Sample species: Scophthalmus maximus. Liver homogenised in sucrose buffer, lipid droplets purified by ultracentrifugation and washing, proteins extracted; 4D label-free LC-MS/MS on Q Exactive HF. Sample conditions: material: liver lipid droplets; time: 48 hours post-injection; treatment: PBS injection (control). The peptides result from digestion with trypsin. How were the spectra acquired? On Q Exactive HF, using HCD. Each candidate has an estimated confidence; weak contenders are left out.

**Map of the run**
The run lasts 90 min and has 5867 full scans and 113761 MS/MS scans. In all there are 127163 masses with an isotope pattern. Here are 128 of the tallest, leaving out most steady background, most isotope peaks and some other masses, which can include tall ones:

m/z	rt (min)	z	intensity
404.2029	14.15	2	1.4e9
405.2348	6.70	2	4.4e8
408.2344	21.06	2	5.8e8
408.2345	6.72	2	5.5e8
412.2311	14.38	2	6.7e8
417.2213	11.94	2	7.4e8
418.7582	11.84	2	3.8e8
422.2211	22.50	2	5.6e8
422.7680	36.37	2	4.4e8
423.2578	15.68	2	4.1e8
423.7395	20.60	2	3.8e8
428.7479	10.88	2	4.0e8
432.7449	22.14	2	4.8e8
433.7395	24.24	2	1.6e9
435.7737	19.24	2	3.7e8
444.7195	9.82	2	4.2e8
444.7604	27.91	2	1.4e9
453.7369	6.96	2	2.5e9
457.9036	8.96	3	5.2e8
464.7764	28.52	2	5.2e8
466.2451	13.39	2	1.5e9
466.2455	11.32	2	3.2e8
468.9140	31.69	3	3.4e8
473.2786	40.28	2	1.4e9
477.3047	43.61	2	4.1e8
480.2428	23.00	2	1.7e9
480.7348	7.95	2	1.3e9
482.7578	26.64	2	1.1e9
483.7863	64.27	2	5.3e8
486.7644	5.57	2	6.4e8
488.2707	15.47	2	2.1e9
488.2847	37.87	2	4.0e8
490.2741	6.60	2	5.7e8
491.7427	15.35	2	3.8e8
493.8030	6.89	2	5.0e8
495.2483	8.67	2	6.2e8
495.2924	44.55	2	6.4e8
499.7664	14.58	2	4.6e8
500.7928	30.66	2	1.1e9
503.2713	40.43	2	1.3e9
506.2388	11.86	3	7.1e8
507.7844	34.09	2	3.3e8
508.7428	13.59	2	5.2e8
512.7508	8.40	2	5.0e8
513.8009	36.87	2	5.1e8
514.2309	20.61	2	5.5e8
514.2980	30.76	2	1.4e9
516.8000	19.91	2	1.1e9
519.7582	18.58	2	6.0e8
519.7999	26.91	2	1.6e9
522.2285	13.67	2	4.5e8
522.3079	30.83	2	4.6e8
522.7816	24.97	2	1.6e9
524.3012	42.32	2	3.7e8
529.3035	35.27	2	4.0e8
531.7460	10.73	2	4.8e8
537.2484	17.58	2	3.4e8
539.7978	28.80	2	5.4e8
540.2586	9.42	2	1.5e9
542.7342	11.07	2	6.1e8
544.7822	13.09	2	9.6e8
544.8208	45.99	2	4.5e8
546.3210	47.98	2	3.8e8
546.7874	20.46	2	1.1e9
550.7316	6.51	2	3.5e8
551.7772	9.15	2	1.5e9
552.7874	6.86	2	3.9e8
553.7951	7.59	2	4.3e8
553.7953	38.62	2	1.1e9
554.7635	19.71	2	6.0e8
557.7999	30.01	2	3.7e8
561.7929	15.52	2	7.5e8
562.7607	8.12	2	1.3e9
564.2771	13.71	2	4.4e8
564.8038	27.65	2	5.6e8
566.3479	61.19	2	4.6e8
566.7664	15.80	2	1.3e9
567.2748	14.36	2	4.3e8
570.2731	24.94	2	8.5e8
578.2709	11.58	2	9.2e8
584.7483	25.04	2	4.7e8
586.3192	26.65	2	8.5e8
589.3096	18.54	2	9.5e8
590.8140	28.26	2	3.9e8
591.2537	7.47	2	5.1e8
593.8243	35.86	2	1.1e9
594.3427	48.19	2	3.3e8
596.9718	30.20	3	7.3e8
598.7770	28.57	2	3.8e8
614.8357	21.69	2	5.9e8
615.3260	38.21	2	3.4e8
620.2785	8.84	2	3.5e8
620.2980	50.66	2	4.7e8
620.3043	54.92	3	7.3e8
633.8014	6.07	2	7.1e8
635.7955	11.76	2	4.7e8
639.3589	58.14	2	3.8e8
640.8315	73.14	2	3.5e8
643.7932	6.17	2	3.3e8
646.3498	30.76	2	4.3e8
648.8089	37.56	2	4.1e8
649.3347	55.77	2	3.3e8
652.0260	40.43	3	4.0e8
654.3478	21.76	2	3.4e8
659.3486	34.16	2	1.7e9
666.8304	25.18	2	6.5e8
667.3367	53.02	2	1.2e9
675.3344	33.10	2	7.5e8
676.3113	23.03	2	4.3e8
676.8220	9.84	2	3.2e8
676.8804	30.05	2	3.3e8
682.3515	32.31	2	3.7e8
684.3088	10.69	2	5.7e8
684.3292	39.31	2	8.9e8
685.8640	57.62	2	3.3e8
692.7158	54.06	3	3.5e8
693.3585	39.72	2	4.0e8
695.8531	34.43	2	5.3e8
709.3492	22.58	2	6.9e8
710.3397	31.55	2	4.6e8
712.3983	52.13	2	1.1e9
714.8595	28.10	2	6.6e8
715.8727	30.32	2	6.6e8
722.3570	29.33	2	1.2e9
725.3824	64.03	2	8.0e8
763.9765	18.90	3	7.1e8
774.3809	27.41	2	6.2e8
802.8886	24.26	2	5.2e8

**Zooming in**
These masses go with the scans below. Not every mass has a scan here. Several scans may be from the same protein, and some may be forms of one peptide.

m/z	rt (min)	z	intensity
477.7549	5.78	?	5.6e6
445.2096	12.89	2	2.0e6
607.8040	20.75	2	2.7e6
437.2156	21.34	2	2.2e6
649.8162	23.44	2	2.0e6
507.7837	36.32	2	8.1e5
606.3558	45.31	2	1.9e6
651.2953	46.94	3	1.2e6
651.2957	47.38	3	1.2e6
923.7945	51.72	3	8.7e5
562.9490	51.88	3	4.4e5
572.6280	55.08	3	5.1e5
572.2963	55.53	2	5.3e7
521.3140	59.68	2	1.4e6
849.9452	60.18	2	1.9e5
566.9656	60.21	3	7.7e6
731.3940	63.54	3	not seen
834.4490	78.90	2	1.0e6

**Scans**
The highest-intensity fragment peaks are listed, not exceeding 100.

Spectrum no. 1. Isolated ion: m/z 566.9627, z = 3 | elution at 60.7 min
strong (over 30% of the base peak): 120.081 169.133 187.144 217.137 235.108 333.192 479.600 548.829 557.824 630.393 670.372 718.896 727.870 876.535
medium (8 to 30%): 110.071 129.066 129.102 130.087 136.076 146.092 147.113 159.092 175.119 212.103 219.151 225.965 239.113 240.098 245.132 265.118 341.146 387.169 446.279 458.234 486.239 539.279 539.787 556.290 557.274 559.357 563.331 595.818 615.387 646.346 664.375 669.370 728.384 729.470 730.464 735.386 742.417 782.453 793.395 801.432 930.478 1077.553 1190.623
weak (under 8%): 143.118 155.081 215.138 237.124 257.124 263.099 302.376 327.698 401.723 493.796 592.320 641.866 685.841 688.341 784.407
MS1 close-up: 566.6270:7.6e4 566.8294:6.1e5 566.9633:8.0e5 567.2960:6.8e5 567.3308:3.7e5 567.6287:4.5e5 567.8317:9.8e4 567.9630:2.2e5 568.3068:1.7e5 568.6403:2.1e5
Interpreted peaks: 175.119 [y1 +R] | 563.331 [y4 +FQI] | 664.375 [y5 +T] | 801.432 [y6 +H] | 930.478 [y7 +E] | 1077.553 [y8 +F] | 539.279 [y8^2+] | 1190.623 [y9 +I] | 595.818 [y9^2+] | 646.346 [y10^2+ +T] | 727.870 [y11^2+ +Y] | 793.395 [y12^2+ +M] | 245.132 [b2 +IM] | 784.407 [y6-NH3] | 217.137 [a2] | 110.071 [immonium H] | 120.081 [immonium F] | 136.076 [immonium Y]
Rank 1: IMYTIFEHTFQIR, near certain
Source protein: Glycine--tRNA ligase (F2P81_019153, A0A6A4RYW4)
Probably co-isolated: QQFVALLWK [z=2] - 147.113 [y1] | 257.124 [b2] | 333.192 [y2] | 446.279 [y3] | 559.357 [y4] | 630.393 [y5] | 729.470 [y6] | 876.535 [y7]

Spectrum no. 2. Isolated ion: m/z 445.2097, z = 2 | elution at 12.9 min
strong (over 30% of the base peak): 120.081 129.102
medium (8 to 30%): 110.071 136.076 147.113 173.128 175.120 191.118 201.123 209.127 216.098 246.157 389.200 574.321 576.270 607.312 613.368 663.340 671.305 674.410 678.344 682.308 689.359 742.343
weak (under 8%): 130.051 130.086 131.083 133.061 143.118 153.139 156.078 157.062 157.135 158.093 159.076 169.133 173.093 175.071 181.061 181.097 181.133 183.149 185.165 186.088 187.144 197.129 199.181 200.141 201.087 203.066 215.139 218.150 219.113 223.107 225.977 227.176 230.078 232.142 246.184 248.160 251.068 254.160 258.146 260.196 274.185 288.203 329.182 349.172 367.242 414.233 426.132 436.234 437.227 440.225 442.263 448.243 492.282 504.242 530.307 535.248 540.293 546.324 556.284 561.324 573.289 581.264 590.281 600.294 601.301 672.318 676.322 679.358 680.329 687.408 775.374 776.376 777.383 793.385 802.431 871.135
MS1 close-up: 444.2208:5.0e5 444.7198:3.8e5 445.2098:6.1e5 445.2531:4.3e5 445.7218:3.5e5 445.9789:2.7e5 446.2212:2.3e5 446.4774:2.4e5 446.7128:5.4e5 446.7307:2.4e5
Interpreted peaks: 147.113 [y1 +K] | 246.184 [y2 +V] | 556.284 [y4 +YM[Oxidation]] | 671.305 [y5 +D] | 742.343 [y6 +A] | 219.113 [b2 +FA] | 129.102 [y1-H2O] | 130.086 [y1-NH3] | 492.282 [y4-CH4SO] | 607.312 [y5-CH4SO] | 678.344 [y6-CH4SO] | 191.118 [a2] | 426.132 [internal DYM[Oxidation]] | 120.081 [immonium F] | 136.076 [immonium Y]
Rank 1: FADYM[Oxidation]VK, near certain
Source protein: Glycine--tRNA ligase (F2P81_019153, A0A6A4RYW4)

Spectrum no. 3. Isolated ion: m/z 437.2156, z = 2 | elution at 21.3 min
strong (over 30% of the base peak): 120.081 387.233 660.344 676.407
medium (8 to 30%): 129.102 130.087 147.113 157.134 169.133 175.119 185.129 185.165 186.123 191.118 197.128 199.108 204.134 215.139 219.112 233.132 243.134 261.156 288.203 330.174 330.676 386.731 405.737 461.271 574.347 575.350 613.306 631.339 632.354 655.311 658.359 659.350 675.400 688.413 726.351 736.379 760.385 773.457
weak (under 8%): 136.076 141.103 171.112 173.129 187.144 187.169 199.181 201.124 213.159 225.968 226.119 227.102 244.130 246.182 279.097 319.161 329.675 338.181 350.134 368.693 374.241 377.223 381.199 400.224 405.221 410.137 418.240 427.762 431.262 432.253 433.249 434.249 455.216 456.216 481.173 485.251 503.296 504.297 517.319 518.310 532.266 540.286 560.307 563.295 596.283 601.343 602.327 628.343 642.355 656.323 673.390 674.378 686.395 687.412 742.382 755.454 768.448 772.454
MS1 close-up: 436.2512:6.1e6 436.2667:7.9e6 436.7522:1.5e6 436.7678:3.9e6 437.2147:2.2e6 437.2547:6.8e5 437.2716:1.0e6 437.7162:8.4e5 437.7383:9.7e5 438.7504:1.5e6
Relative to scan 2, this peptide measures about 15.99 Da lighter. Recurring here: scan 2's b2, y1 and y2. Shifted by that mass: scan 2's y4 to 540.286, y5 to 655.311, y6 to 726.351.
Interpreted peaks: 147.113 [y1 +K] | 246.182 [y2 +V] | 377.223 [y3 +M] | 540.286 [y4 +Y] | 655.311 [y5 +D] | 726.351 [y6 +A] | 219.112 [b2 +FA] | 129.102 [y1-H2O] | 130.087 [y1-NH3] | 191.118 [a2] | 120.081 [immonium F] | 136.076 [immonium Y]
Rank 1: FADYMVK, very likely
Source protein: Glycine--tRNA ligase (F2P81_019153, A0A6A4RYW4)

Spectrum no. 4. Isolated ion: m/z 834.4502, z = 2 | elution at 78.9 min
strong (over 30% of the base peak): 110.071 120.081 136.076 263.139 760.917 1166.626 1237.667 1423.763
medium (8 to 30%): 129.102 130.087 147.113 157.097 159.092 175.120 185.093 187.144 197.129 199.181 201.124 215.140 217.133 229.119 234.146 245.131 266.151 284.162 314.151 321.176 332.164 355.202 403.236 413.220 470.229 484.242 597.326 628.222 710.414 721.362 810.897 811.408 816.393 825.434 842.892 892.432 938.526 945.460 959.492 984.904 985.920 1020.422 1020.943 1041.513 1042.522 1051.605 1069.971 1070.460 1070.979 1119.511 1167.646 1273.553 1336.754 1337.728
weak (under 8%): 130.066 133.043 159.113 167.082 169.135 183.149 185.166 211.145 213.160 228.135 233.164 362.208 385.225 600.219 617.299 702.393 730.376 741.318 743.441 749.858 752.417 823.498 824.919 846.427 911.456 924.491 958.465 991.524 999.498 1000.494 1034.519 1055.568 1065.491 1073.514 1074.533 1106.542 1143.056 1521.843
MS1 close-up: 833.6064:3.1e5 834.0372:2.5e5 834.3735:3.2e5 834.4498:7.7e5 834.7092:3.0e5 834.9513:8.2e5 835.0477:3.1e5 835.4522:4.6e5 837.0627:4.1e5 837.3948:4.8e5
Interpreted peaks: 147.113 [y1 +K] | 234.146 [y2 +S] | 321.176 [y3 +S] | 484.242 [y4 +Y] | 597.326 [y5 +L] | 710.414 [y6 +I] | 823.498 [y7 +I] | 938.526 [y8 +D] | 1051.605 [y9 +L] | 1166.626 [y10 +D] | 1237.667 [y11 +A] | 1336.754 [y12 +V] | 1423.763 [y13 +S] | 760.917 [y14^2+ +P] | 245.131 [b2 +FP] | 332.164 [b3 +S] | 617.299 [b6 +VAD] | 730.376 [b7 +L] | 129.102 [y1-H2O] | 130.087 [y1-NH3] | 314.151 [b3-H2O] | 413.220 [b4-H2O] | 217.133 [a2] | 825.434 [p-H2O^2+] | 266.151 [internal PSV-H2O] | 284.162 [internal PSV] | 355.202 [internal PSVA] | 470.229 [internal PSVAD] | 120.081 [immonium F] | 136.076 [immonium Y]
Rank 1: FPSVADLDIILYSSK, near certain
Source protein: Glycine--tRNA ligase (F2P81_019153, A0A6A4RYW4)

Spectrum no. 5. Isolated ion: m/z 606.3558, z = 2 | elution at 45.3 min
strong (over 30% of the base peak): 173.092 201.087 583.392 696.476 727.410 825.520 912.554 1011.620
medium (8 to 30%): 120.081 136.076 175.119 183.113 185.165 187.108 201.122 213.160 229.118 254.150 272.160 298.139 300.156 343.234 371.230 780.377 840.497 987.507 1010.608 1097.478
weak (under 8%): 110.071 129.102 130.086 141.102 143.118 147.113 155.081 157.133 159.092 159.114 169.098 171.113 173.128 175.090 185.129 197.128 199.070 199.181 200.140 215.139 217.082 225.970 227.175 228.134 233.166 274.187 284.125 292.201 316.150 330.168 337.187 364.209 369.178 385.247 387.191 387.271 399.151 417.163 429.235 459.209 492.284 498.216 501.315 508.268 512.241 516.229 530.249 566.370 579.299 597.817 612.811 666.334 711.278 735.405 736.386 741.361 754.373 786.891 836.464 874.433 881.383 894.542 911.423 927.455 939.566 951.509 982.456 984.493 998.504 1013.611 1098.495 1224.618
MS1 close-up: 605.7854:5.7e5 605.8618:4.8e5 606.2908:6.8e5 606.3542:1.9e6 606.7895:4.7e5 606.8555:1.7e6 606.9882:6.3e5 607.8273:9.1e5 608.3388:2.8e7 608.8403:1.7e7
Interpreted peaks: 175.119 [y1 +R] | 274.187 [y2 +V] | 387.271 [y3 +I] | 583.392 [y5 +PV] | 292.201 [y5^2+] | 696.476 [y6 +L] | 825.520 [y7 +E] | 912.554 [y8 +S] | 1011.620 [y9 +V] | 201.087 [b2 +AE] | 300.156 [b3 +V] | 387.191 [b4 +S] | 516.229 [b5 +E] | 566.370 [y5-NH3] | 894.542 [y8-H2O] | 369.178 [b4-H2O] | 498.216 [b5-H2O] | 173.092 [a2] | 272.160 [a3] | 159.114 [internal VS-CO] | 169.098 [internal VS-H2O] | 185.165 [internal VI-CO] | 187.108 [internal VS] | 197.128 [internal PV] | 199.070 [internal SE-H2O] | 213.160 [internal VI] | 217.082 [internal SE] | 229.118 [internal EV] | 298.139 [internal EVS-H2O] | 316.150 [internal EVS] | 330.168 [internal SEL] | 429.235 [internal VSEL]
Rank 1: AEVSELPVIVR, near certain
Source protein: Glycine--tRNA ligase (F2P81_019153, A0A6A4RYW4)
Probably co-isolated: VTAVIPEVNIR [z=2] - 201.122 [b2] | 371.230 [b4] | 501.315 [y4] | 727.410 [y6] | 840.497 [y7] | 939.566 [y8]

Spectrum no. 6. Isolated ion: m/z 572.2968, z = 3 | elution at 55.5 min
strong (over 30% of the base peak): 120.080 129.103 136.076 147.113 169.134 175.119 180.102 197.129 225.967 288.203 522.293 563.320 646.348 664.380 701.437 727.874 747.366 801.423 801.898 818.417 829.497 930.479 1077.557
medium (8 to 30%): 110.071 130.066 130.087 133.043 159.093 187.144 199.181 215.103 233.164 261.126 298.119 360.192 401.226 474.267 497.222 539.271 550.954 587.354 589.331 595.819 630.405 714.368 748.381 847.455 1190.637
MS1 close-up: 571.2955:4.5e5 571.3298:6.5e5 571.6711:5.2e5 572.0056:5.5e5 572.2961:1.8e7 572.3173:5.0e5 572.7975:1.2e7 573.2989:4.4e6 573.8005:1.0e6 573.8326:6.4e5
Compared with scan 1, the neutral mass is about 16.00 Da heavier. Recurring here: scan 1's y6, y7, y8, y8^2+, y9, y9^2+, y10^2+ and y11^2+. Shifted by that mass: scan 1's b2 to 261.126.
Interpreted peaks: 175.119 [y1 +R] | 288.203 [y2 +I] | 563.320 [y4 +FQ] | 664.380 [y5 +T] | 801.423 [y6 +H] | 401.226 [y6^2+] | 930.479 [y7 +E] | 1077.557 [y8 +F] | 539.271 [y8^2+] | 1190.637 [y9 +I] | 595.819 [y9^2+] | 646.348 [y10^2+ +T] | 727.874 [y11^2+ +Y] | 261.126 [b2 +IM[Oxidation]] | 197.129 [b2-CH4SO] | 360.192 [b3-CH4SO] | 110.071 [immonium H] | 120.080 [immonium F] | 136.076 [immonium Y]
Rank 1: IM[Oxidation]YTIFEHTFQIR, very likely
Source protein: Glycine--tRNA ligase (F2P81_019153, A0A6A4RYW4)

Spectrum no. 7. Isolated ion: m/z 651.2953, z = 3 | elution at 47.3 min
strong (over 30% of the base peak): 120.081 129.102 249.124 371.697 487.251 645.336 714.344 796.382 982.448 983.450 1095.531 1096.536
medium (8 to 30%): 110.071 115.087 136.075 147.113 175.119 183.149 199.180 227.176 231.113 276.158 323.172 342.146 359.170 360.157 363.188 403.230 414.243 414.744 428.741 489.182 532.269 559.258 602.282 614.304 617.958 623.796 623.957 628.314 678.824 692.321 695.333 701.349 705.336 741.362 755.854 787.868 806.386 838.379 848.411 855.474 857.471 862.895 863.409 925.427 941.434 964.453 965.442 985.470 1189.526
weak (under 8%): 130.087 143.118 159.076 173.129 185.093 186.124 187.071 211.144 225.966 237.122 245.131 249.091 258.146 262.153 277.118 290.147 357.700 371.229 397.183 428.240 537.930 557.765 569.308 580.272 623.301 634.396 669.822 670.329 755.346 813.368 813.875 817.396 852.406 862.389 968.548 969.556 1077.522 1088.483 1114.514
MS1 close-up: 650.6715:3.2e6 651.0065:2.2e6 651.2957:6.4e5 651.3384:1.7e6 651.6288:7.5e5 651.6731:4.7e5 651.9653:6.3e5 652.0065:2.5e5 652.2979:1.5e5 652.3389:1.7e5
Interpreted peaks: 147.113 [y1 +K] | 276.158 [y2 +E] | 487.251 [y4 +PN] | 602.282 [y5 +D] | 701.349 [y6 +V] | 848.411 [y7 +F] | 985.470 [y8 +H] | 1114.514 [y9 +E] | 557.765 [y9^2+] | 614.304 [y10^2+ +I] | 678.824 [y11^2+ +E] | 714.344 [y12^2+ +A] | 787.868 [y13^2+ +M[Oxidation]] | 559.258 [y14^3+ +T] | 277.118 [b2 +EF] | 838.379 [b7] | 129.102 [y1-H2O] | 130.087 [y1-NH3] | 258.146 [y2-H2O] | 669.822 [y11-H2O^2+] | 705.336 [y12-H2O^2+] | 360.157 [b3-H2O] | 249.124 [a2] | 110.071 [immonium H] | 120.081 [immonium F] | 670.329 [y11-H2O^2+ isotope]
Rank 1: EFTM[Oxidation]AEIEHFVDPNEK, near certain
Source protein: Glycine--tRNA ligase (F2P81_019153, A0A6A4RYW4)
Probably co-isolated: TGKPFNPLLGETYELDR [z=3] - 159.076 [b2] | 175.119 [y1] | 290.147 [y2] | 403.230 [y3] | 532.269 [y4] | 645.336 [b6] | 695.333 [y5] | 796.382 [y6] | 855.474 [b8] | 925.427 [y7] | 982.448 [y8] | 1095.531 [y9]

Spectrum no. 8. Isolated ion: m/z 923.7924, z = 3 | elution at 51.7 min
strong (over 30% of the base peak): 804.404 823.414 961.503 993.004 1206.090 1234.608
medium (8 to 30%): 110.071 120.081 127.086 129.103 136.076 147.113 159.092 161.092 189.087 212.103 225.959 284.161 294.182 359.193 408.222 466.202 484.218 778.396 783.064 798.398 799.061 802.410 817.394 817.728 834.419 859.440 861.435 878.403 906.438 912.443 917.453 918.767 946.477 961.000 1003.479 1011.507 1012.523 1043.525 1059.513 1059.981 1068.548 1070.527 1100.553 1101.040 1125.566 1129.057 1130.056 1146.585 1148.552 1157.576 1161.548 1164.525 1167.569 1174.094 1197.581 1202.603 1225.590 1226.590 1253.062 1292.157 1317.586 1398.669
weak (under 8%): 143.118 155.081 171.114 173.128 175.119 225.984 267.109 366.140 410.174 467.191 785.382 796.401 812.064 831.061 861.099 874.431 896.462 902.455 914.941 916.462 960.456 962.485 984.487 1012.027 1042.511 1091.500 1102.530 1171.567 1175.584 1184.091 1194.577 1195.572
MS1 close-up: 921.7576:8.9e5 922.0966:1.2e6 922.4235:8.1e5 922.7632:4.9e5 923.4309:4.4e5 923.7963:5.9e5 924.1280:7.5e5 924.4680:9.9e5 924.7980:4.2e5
Interpreted peaks: 147.113 [y1 +K] | 294.182 [y2 +F] | 408.222 [y3 +N] | 1398.669 [y12] | 993.004 [y17^2+] | 1043.525 [y18^2+ +T] | 1100.553 [y19^2+ +N] | 1129.057 [y20^2+ +G] | 1157.576 [y21^2+ +G] | 1206.090 [y22^2+ +P] | 1234.608 [y23^2+ +G] | 861.099 [y24^3+ +I] | 189.087 [b2 +TS] | 359.193 [b4 +IG] | 785.382 [b9] | 1102.530 [b12 +PGY] | 129.103 [y1-H2O] | 798.398 [y6-NH3] | 961.000 [y17-CH4SO^2+] | 984.487 [y17-NH3^2+] | 1068.548 [y19-CH4SO^2+] | 1125.566 [y21-CH4SO^2+] | 1148.552 [y21-H2O^2+] | 1174.094 [y22-CH4SO^2+] | 1202.603 [y23-CH4SO^2+] | 1225.590 [y23-H2O^2+] | 284.161 [b3-H2O] | 1197.581 [b13-H2O] | 1042.511 [b21-H2O^2+] | 161.092 [a2] | 212.103 [internal GPG] | 120.081 [immonium F] | 136.076 [immonium Y] | 961.503 [y17-CH4SO^2+ isotope]
Rank 1: TSIGPGGNTPGYLRPETAQGM[Oxidation]FLNFK, near certain
Source protein: Glycine--tRNA ligase (F2P81_019153, A0A6A4RYW4)

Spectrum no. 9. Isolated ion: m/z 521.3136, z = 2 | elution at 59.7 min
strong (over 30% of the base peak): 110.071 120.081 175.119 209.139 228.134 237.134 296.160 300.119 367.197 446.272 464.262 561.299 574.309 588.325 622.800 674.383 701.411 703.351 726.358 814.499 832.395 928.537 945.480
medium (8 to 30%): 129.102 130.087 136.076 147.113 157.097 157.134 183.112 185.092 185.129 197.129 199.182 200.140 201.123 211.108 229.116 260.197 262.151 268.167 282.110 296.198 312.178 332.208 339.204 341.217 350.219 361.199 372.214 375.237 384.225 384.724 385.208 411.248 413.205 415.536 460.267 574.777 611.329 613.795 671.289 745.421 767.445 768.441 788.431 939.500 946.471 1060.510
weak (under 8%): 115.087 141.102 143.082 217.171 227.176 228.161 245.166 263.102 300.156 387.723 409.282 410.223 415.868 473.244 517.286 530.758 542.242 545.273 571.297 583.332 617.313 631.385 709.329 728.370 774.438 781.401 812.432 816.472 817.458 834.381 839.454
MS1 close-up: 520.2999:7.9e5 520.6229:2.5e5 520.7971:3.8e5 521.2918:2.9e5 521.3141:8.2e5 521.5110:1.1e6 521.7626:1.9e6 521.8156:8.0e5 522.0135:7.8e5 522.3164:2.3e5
Interpreted peaks: 175.119 [y1 +R] | 361.199 [y2 +W] | 460.267 [y3 +V] | 588.325 [y4 +Q] | 701.411 [y5 +L] | 814.499 [y6 +I] | 928.537 [y7 +N] | 228.134 [b2 +IN] | 341.217 [b3 +I] | 571.297 [y4-NH3] | 211.108 [b2-NH3] | 200.140 [a2]
Rank 1: INILQVWR, near certain
Source protein: Glycine--tRNA ligase (F2P81_019153, A0A6A4RYW4)

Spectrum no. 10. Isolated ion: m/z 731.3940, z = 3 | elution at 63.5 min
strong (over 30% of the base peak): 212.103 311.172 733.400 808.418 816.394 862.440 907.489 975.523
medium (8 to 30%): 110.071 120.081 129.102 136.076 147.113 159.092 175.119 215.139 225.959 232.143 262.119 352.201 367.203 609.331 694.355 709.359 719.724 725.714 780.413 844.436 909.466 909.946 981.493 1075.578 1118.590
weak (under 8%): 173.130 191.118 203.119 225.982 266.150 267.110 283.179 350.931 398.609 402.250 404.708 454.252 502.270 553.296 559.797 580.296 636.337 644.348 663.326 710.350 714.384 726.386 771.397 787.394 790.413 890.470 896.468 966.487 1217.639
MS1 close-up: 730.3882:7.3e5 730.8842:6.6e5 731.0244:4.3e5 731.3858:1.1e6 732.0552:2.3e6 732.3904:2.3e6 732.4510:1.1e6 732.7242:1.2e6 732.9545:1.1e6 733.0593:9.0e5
Interpreted peaks: 175.119 [y1 +R] | 232.143 [y2 +G] | 402.250 [y4 +GI] | 636.337 [y6 +SF] | 733.400 [y7 +P] | 367.203 [y7^2+] | 862.440 [y8 +E] | 975.523 [y9 +I] | 215.139 [b2 +TL] | 352.201 [b3 +H] | 709.359 [b6 +VEE] | 808.418 [b7 +V] | 404.708 [b7^2+] | 907.489 [b8 +V] | 454.252 [b8^2+] | 1118.590 [b10 +PN] | 559.797 [b10^2+] | 1217.639 [b11 +V] | 609.331 [b11^2+] | 844.436 [y8-H2O] | 790.413 [b7-H2O] | 725.714 [p-NH3^3+] | 212.103 [internal PN] | 311.172 [internal VPN] | 502.270 [internal PSFGI] | 553.296 [internal PNVIE] | 110.071 [immonium H] | 120.081 [immonium F]
Rank 1: TLHVEEVVPNVIEPSFGIGR, near certain
Source protein: Glycine--tRNA ligase (F2P81_019153, A0A6A4RYW4)

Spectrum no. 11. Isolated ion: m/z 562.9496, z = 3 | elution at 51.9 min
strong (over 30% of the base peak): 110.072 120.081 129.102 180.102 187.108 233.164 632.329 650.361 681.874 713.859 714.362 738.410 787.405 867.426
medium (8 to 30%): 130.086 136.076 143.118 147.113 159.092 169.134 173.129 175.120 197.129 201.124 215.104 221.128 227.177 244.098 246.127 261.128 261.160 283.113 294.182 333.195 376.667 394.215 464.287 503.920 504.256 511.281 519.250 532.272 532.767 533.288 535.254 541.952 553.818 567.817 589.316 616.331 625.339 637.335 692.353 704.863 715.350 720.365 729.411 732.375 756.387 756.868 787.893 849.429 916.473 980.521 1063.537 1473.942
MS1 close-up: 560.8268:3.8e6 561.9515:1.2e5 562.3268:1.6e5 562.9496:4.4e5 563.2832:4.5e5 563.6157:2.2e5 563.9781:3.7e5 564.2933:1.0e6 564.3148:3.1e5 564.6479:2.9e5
Interpreted peaks: 175.120 [y1 +R] | 650.361 [y5] | 394.215 [y6^2+ +H] | 916.473 [y7 +E] | 1063.537 [y8 +F] | 532.272 [y8^2+] | 632.329 [y10^2+ +SI] | 713.859 [y11^2+ +Y] | 261.128 [b2 +IM[Oxidation]] | 519.250 [b8^2+] | 756.868 [b12^2+] | 704.863 [y11-H2O^2+] | 197.129 [b2-CH4SO] | 110.072 [immonium H] | 120.081 [immonium F] | 136.076 [immonium Y] | 714.362 [y11^2+ isotope]
Rank 1: IM[Oxidation]YSIFEHSFQIR, near certain
Source protein: Glycine--tRNA ligase (F2P81_019153, A0A6A4RYW4)

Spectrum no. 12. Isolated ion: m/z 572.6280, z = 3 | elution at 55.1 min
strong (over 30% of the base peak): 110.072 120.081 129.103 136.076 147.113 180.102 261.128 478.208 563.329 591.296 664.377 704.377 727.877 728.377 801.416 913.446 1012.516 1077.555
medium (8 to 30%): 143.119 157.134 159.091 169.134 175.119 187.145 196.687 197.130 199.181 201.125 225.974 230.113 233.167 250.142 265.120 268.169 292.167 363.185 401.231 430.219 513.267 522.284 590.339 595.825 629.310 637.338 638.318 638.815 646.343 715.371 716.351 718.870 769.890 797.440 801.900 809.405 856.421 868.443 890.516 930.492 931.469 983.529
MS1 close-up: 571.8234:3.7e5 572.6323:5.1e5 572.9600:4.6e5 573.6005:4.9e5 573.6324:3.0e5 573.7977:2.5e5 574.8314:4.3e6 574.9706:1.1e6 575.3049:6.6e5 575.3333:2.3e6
Interpreted peaks: 175.119 [y1 +R] | 563.329 [y4 +FQI] | 664.377 [y5 +T] | 930.492 [y7 +EH] | 1077.555 [y8 +F] | 595.825 [y9^2+ +I] | 646.343 [y10^2+ +T] | 727.877 [y11^2+ +Y] | 261.128 [b2 +IM[Oxidation]] | 638.318 [b5 +YTI] | 913.446 [y7-NH3] | 637.338 [y10-H2O^2+] | 718.870 [y11-H2O^2+] | 197.130 [b2-CH4SO] | 110.072 [immonium H] | 120.081 [immonium F] | 136.076 [immonium Y] | 728.377 [y11^2+ isotope]
Rank 1: IM[Oxidation]YTIFEHTFQIR at M+1, near certain
Source protein: Glycine--tRNA ligase (F2P81_019153, A0A6A4RYW4)

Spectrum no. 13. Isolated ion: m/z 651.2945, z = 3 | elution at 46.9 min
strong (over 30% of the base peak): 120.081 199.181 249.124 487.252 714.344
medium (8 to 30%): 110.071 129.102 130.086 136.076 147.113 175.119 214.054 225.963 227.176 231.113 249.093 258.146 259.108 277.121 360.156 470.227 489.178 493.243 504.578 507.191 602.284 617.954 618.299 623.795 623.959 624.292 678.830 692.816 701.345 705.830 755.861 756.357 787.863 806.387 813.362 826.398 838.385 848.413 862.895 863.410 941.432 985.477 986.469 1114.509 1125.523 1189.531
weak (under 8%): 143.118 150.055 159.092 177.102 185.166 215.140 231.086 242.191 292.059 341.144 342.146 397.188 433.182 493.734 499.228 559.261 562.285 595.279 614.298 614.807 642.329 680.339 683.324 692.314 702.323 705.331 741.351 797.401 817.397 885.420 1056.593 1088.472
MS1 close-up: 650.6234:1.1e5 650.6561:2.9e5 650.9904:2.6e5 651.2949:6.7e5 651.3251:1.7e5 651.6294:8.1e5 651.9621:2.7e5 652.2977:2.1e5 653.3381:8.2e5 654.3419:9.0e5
The same precursor as scan 7 and at about the same time. The peaks in common include scan 7's y7, y8, y9, y10^2+, y11^2+, y12^2+, y13^2+ and y14^3+.
Interpreted peaks: 147.113 [y1 +K] | 487.252 [y4 +PNE] | 602.284 [y5 +D] | 701.345 [y6 +V] | 848.413 [y7 +F] | 985.477 [y8 +H] | 493.243 [y8^2+] | 1114.509 [y9 +E] | 614.298 [y10^2+ +I] | 678.830 [y11^2+ +E] | 714.344 [y12^2+ +A] | 787.863 [y13^2+ +M[Oxidation]] | 838.385 [y14^2+ +T] | 559.261 [y14^3+] | 277.121 [b2 +EF] | 129.102 [y1-H2O] | 130.086 [y1-NH3] | 258.146 [y2-H2O] | 470.227 [y4-NH3] | 683.324 [y6-H2O] | 705.331 [y12-H2O^2+] | 705.830 [y12-NH3^2+] | 755.861 [y13-CH4SO^2+] | 806.387 [y14-CH4SO^2+] | 259.108 [b2-H2O] | 360.156 [b3-H2O] | 507.191 [b4-H2O] | 249.124 [a2] | 341.144 [internal PNE] | 499.228 [internal HFVD] | 110.071 [immonium H] | 120.081 [immonium F] | 756.357 [y13-CH4SO^2+ isotope]
Rank 1: EFTM[Oxidation]AEIEHFVDPNEK, near certain
Source protein: Glycine--tRNA ligase (F2P81_019153, A0A6A4RYW4)

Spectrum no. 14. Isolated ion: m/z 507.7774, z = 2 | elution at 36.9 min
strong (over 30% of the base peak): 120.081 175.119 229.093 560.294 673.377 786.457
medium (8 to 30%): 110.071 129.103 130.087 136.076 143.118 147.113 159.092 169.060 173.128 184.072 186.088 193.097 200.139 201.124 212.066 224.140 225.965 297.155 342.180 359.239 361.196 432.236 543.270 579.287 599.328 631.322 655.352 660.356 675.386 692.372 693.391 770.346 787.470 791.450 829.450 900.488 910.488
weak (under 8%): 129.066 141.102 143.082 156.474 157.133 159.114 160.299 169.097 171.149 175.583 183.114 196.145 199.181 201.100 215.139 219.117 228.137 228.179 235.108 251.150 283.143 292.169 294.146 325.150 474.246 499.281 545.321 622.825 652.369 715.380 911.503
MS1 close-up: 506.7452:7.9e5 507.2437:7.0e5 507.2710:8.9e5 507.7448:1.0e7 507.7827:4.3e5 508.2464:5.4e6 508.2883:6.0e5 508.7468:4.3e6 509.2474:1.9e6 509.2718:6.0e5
Interpreted peaks: 175.119 [y1 +R] | 361.196 [y2 +W] | 432.236 [y3 +A] | 560.294 [y4 +Q] | 673.377 [y5 +L] | 786.457 [y6 +I] | 229.093 [b2 +NN] | 342.180 [b3 +I] | 543.270 [y4-NH3] | 212.066 [b2-NH3] | 325.150 [b3-NH3] | 201.100 [a2] | 159.092 [immonium W]
Rank 1: NNILQAWR, near certain
Source protein: Glycine--tRNA ligase (F2P81_019153, A0A6A4RYW4)

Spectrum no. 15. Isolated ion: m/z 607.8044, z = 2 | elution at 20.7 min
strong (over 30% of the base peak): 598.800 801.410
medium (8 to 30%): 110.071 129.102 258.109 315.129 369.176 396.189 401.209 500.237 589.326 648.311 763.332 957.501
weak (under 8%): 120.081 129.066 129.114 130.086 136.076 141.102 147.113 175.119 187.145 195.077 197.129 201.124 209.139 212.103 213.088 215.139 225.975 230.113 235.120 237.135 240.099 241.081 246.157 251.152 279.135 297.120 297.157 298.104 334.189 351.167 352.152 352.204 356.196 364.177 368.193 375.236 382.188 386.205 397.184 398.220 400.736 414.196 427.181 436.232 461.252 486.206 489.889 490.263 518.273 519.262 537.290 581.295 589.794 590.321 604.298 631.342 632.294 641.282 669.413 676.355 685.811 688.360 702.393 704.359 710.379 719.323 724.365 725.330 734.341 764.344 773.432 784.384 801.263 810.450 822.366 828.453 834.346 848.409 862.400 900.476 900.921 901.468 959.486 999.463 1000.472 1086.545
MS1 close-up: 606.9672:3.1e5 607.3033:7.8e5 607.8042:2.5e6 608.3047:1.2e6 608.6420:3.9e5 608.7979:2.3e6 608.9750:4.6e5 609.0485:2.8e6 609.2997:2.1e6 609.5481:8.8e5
Interpreted peaks: 175.119 [y1 +R] | 375.236 [y3 +VT] | 490.263 [y4 +D] | 589.326 [y5 +V] | 704.359 [y6 +D] | 801.410 [y7 +P] | 401.209 [y7^2+] | 900.476 [y8 +V] | 957.501 [y9 +G] | 1086.545 [y10 +E] | 258.109 [b2 +QE] | 315.129 [b3 +G] | 414.196 [b4 +V] | 784.384 [y7-NH3] | 240.099 [b2-H2O] | 241.081 [b2-NH3] | 297.120 [b3-H2O] | 298.104 [b3-NH3] | 396.189 [b4-H2O] | 822.366 [b8-H2O] | 230.113 [a2] | 386.205 [a4] | 598.800 [p-H2O^2+] | 197.129 [internal VP] | 201.124 [internal VT] | 213.088 [internal PD] | 369.176 [internal GVPD] | 427.181 [internal PDVD] | 129.114 [immonium R]
Rank 1: QEGVPDVDVTR, near certain
Source protein: Glycine--tRNA ligase (F2P81_019153, A0A6A4RYW4)

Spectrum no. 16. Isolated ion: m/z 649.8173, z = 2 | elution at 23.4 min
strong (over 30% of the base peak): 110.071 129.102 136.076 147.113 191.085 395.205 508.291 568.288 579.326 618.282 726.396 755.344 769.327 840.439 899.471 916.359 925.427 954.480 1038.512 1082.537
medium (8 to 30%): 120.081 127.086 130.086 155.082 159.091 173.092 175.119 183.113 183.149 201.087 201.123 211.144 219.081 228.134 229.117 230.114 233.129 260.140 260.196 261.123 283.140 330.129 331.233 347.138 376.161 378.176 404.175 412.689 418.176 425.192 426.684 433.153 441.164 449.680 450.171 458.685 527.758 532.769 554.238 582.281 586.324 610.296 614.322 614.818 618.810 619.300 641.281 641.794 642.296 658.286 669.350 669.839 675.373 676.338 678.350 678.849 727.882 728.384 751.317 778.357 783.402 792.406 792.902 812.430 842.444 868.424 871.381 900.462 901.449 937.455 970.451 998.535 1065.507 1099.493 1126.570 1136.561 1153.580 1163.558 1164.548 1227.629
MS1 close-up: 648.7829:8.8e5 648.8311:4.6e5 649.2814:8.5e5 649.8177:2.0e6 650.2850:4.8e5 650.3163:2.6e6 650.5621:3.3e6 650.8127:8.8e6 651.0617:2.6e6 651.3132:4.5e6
Interpreted peaks: 147.113 [y1 +K] | 778.357 [y7] | 925.427 [y8 +F] | 1038.512 [y9 +I] | 568.288 [y10^2+ +P] | 261.123 [b2 +YP] | 129.102 [y1-H2O] | 130.086 [y1-NH3] | 233.129 [a2] | 120.081 [immonium F] | 136.076 [immonium Y]
Rank 1: YPIFEGQETSK, near certain
Source protein: a variant or close relative of Glycine--tRNA ligase (F2P81_019153, A0A6A4RYW4)
Probably co-isolated: M[Oxidation]AQNNFALGYR [z=2] - 175.119 [y1] | 219.081 [b2] | 347.138 [b3] | 395.205 [y3] | 508.291 [y4] | 579.326 [y5] | 726.396 [y6] | 840.439 [y7] | 954.480 [y8] | 1082.537 [y9] | 1153.580 [y10]

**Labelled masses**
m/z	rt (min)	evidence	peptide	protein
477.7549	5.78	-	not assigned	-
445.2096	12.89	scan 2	FADYM[Oxidation]VK	Glycine--tRNA ligase (A0A6A4RYW4)
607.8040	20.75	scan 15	QEGVPDVDVTR	Glycine--tRNA ligase (A0A6A4RYW4)
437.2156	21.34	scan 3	FADYMVK	Glycine--tRNA ligase (A0A6A4RYW4)
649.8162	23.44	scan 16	YPIFEGQETSK	a variant or close relative of Glycine--tRNA ligase (A0A6A4RYW4)
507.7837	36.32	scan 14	NNILQAWR	Glycine--tRNA ligase (A0A6A4RYW4)
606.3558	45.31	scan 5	AEVSELPVIVR	Glycine--tRNA ligase (A0A6A4RYW4)
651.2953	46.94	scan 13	EFTM[Oxidation]AEIEHFVDPNEK	Glycine--tRNA ligase (A0A6A4RYW4)
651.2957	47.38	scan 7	EFTM[Oxidation]AEIEHFVDPNEK	Glycine--tRNA ligase (A0A6A4RYW4)
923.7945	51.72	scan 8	TSIGPGGNTPGYLRPETAQGM[Oxidation]FLNFK	Glycine--tRNA ligase (A0A6A4RYW4)
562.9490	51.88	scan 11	IM[Oxidation]YSIFEHSFQIR	Glycine--tRNA ligase (A0A6A4RYW4)
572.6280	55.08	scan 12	IM[Oxidation]YTIFEHTFQIR at M+1	Glycine--tRNA ligase (A0A6A4RYW4)
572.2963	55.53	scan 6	IM[Oxidation]YTIFEHTFQIR	Glycine--tRNA ligase (A0A6A4RYW4)
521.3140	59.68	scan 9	INILQVWR	Glycine--tRNA ligase (A0A6A4RYW4)
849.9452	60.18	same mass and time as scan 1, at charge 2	IMYTIFEHTFQIR	Glycine--tRNA ligase (A0A6A4RYW4)
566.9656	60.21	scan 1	IMYTIFEHTFQIR	Glycine--tRNA ligase (A0A6A4RYW4)
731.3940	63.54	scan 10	TLHVEEVVPNVIEPSFGIGR	Glycine--tRNA ligase (A0A6A4RYW4)
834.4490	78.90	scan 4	FPSVADLDIILYSSK	Glycine--tRNA ligase (A0A6A4RYW4)

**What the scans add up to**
- Scans 1, 2, 3, 4, 5, 6, 7, 8, 9, 10, 11, 12, 13, 14, 15 and 16: 12 peptides of Glycine--tRNA ligase (F2P81_019153, A0A6A4RYW4) or of its close relatives.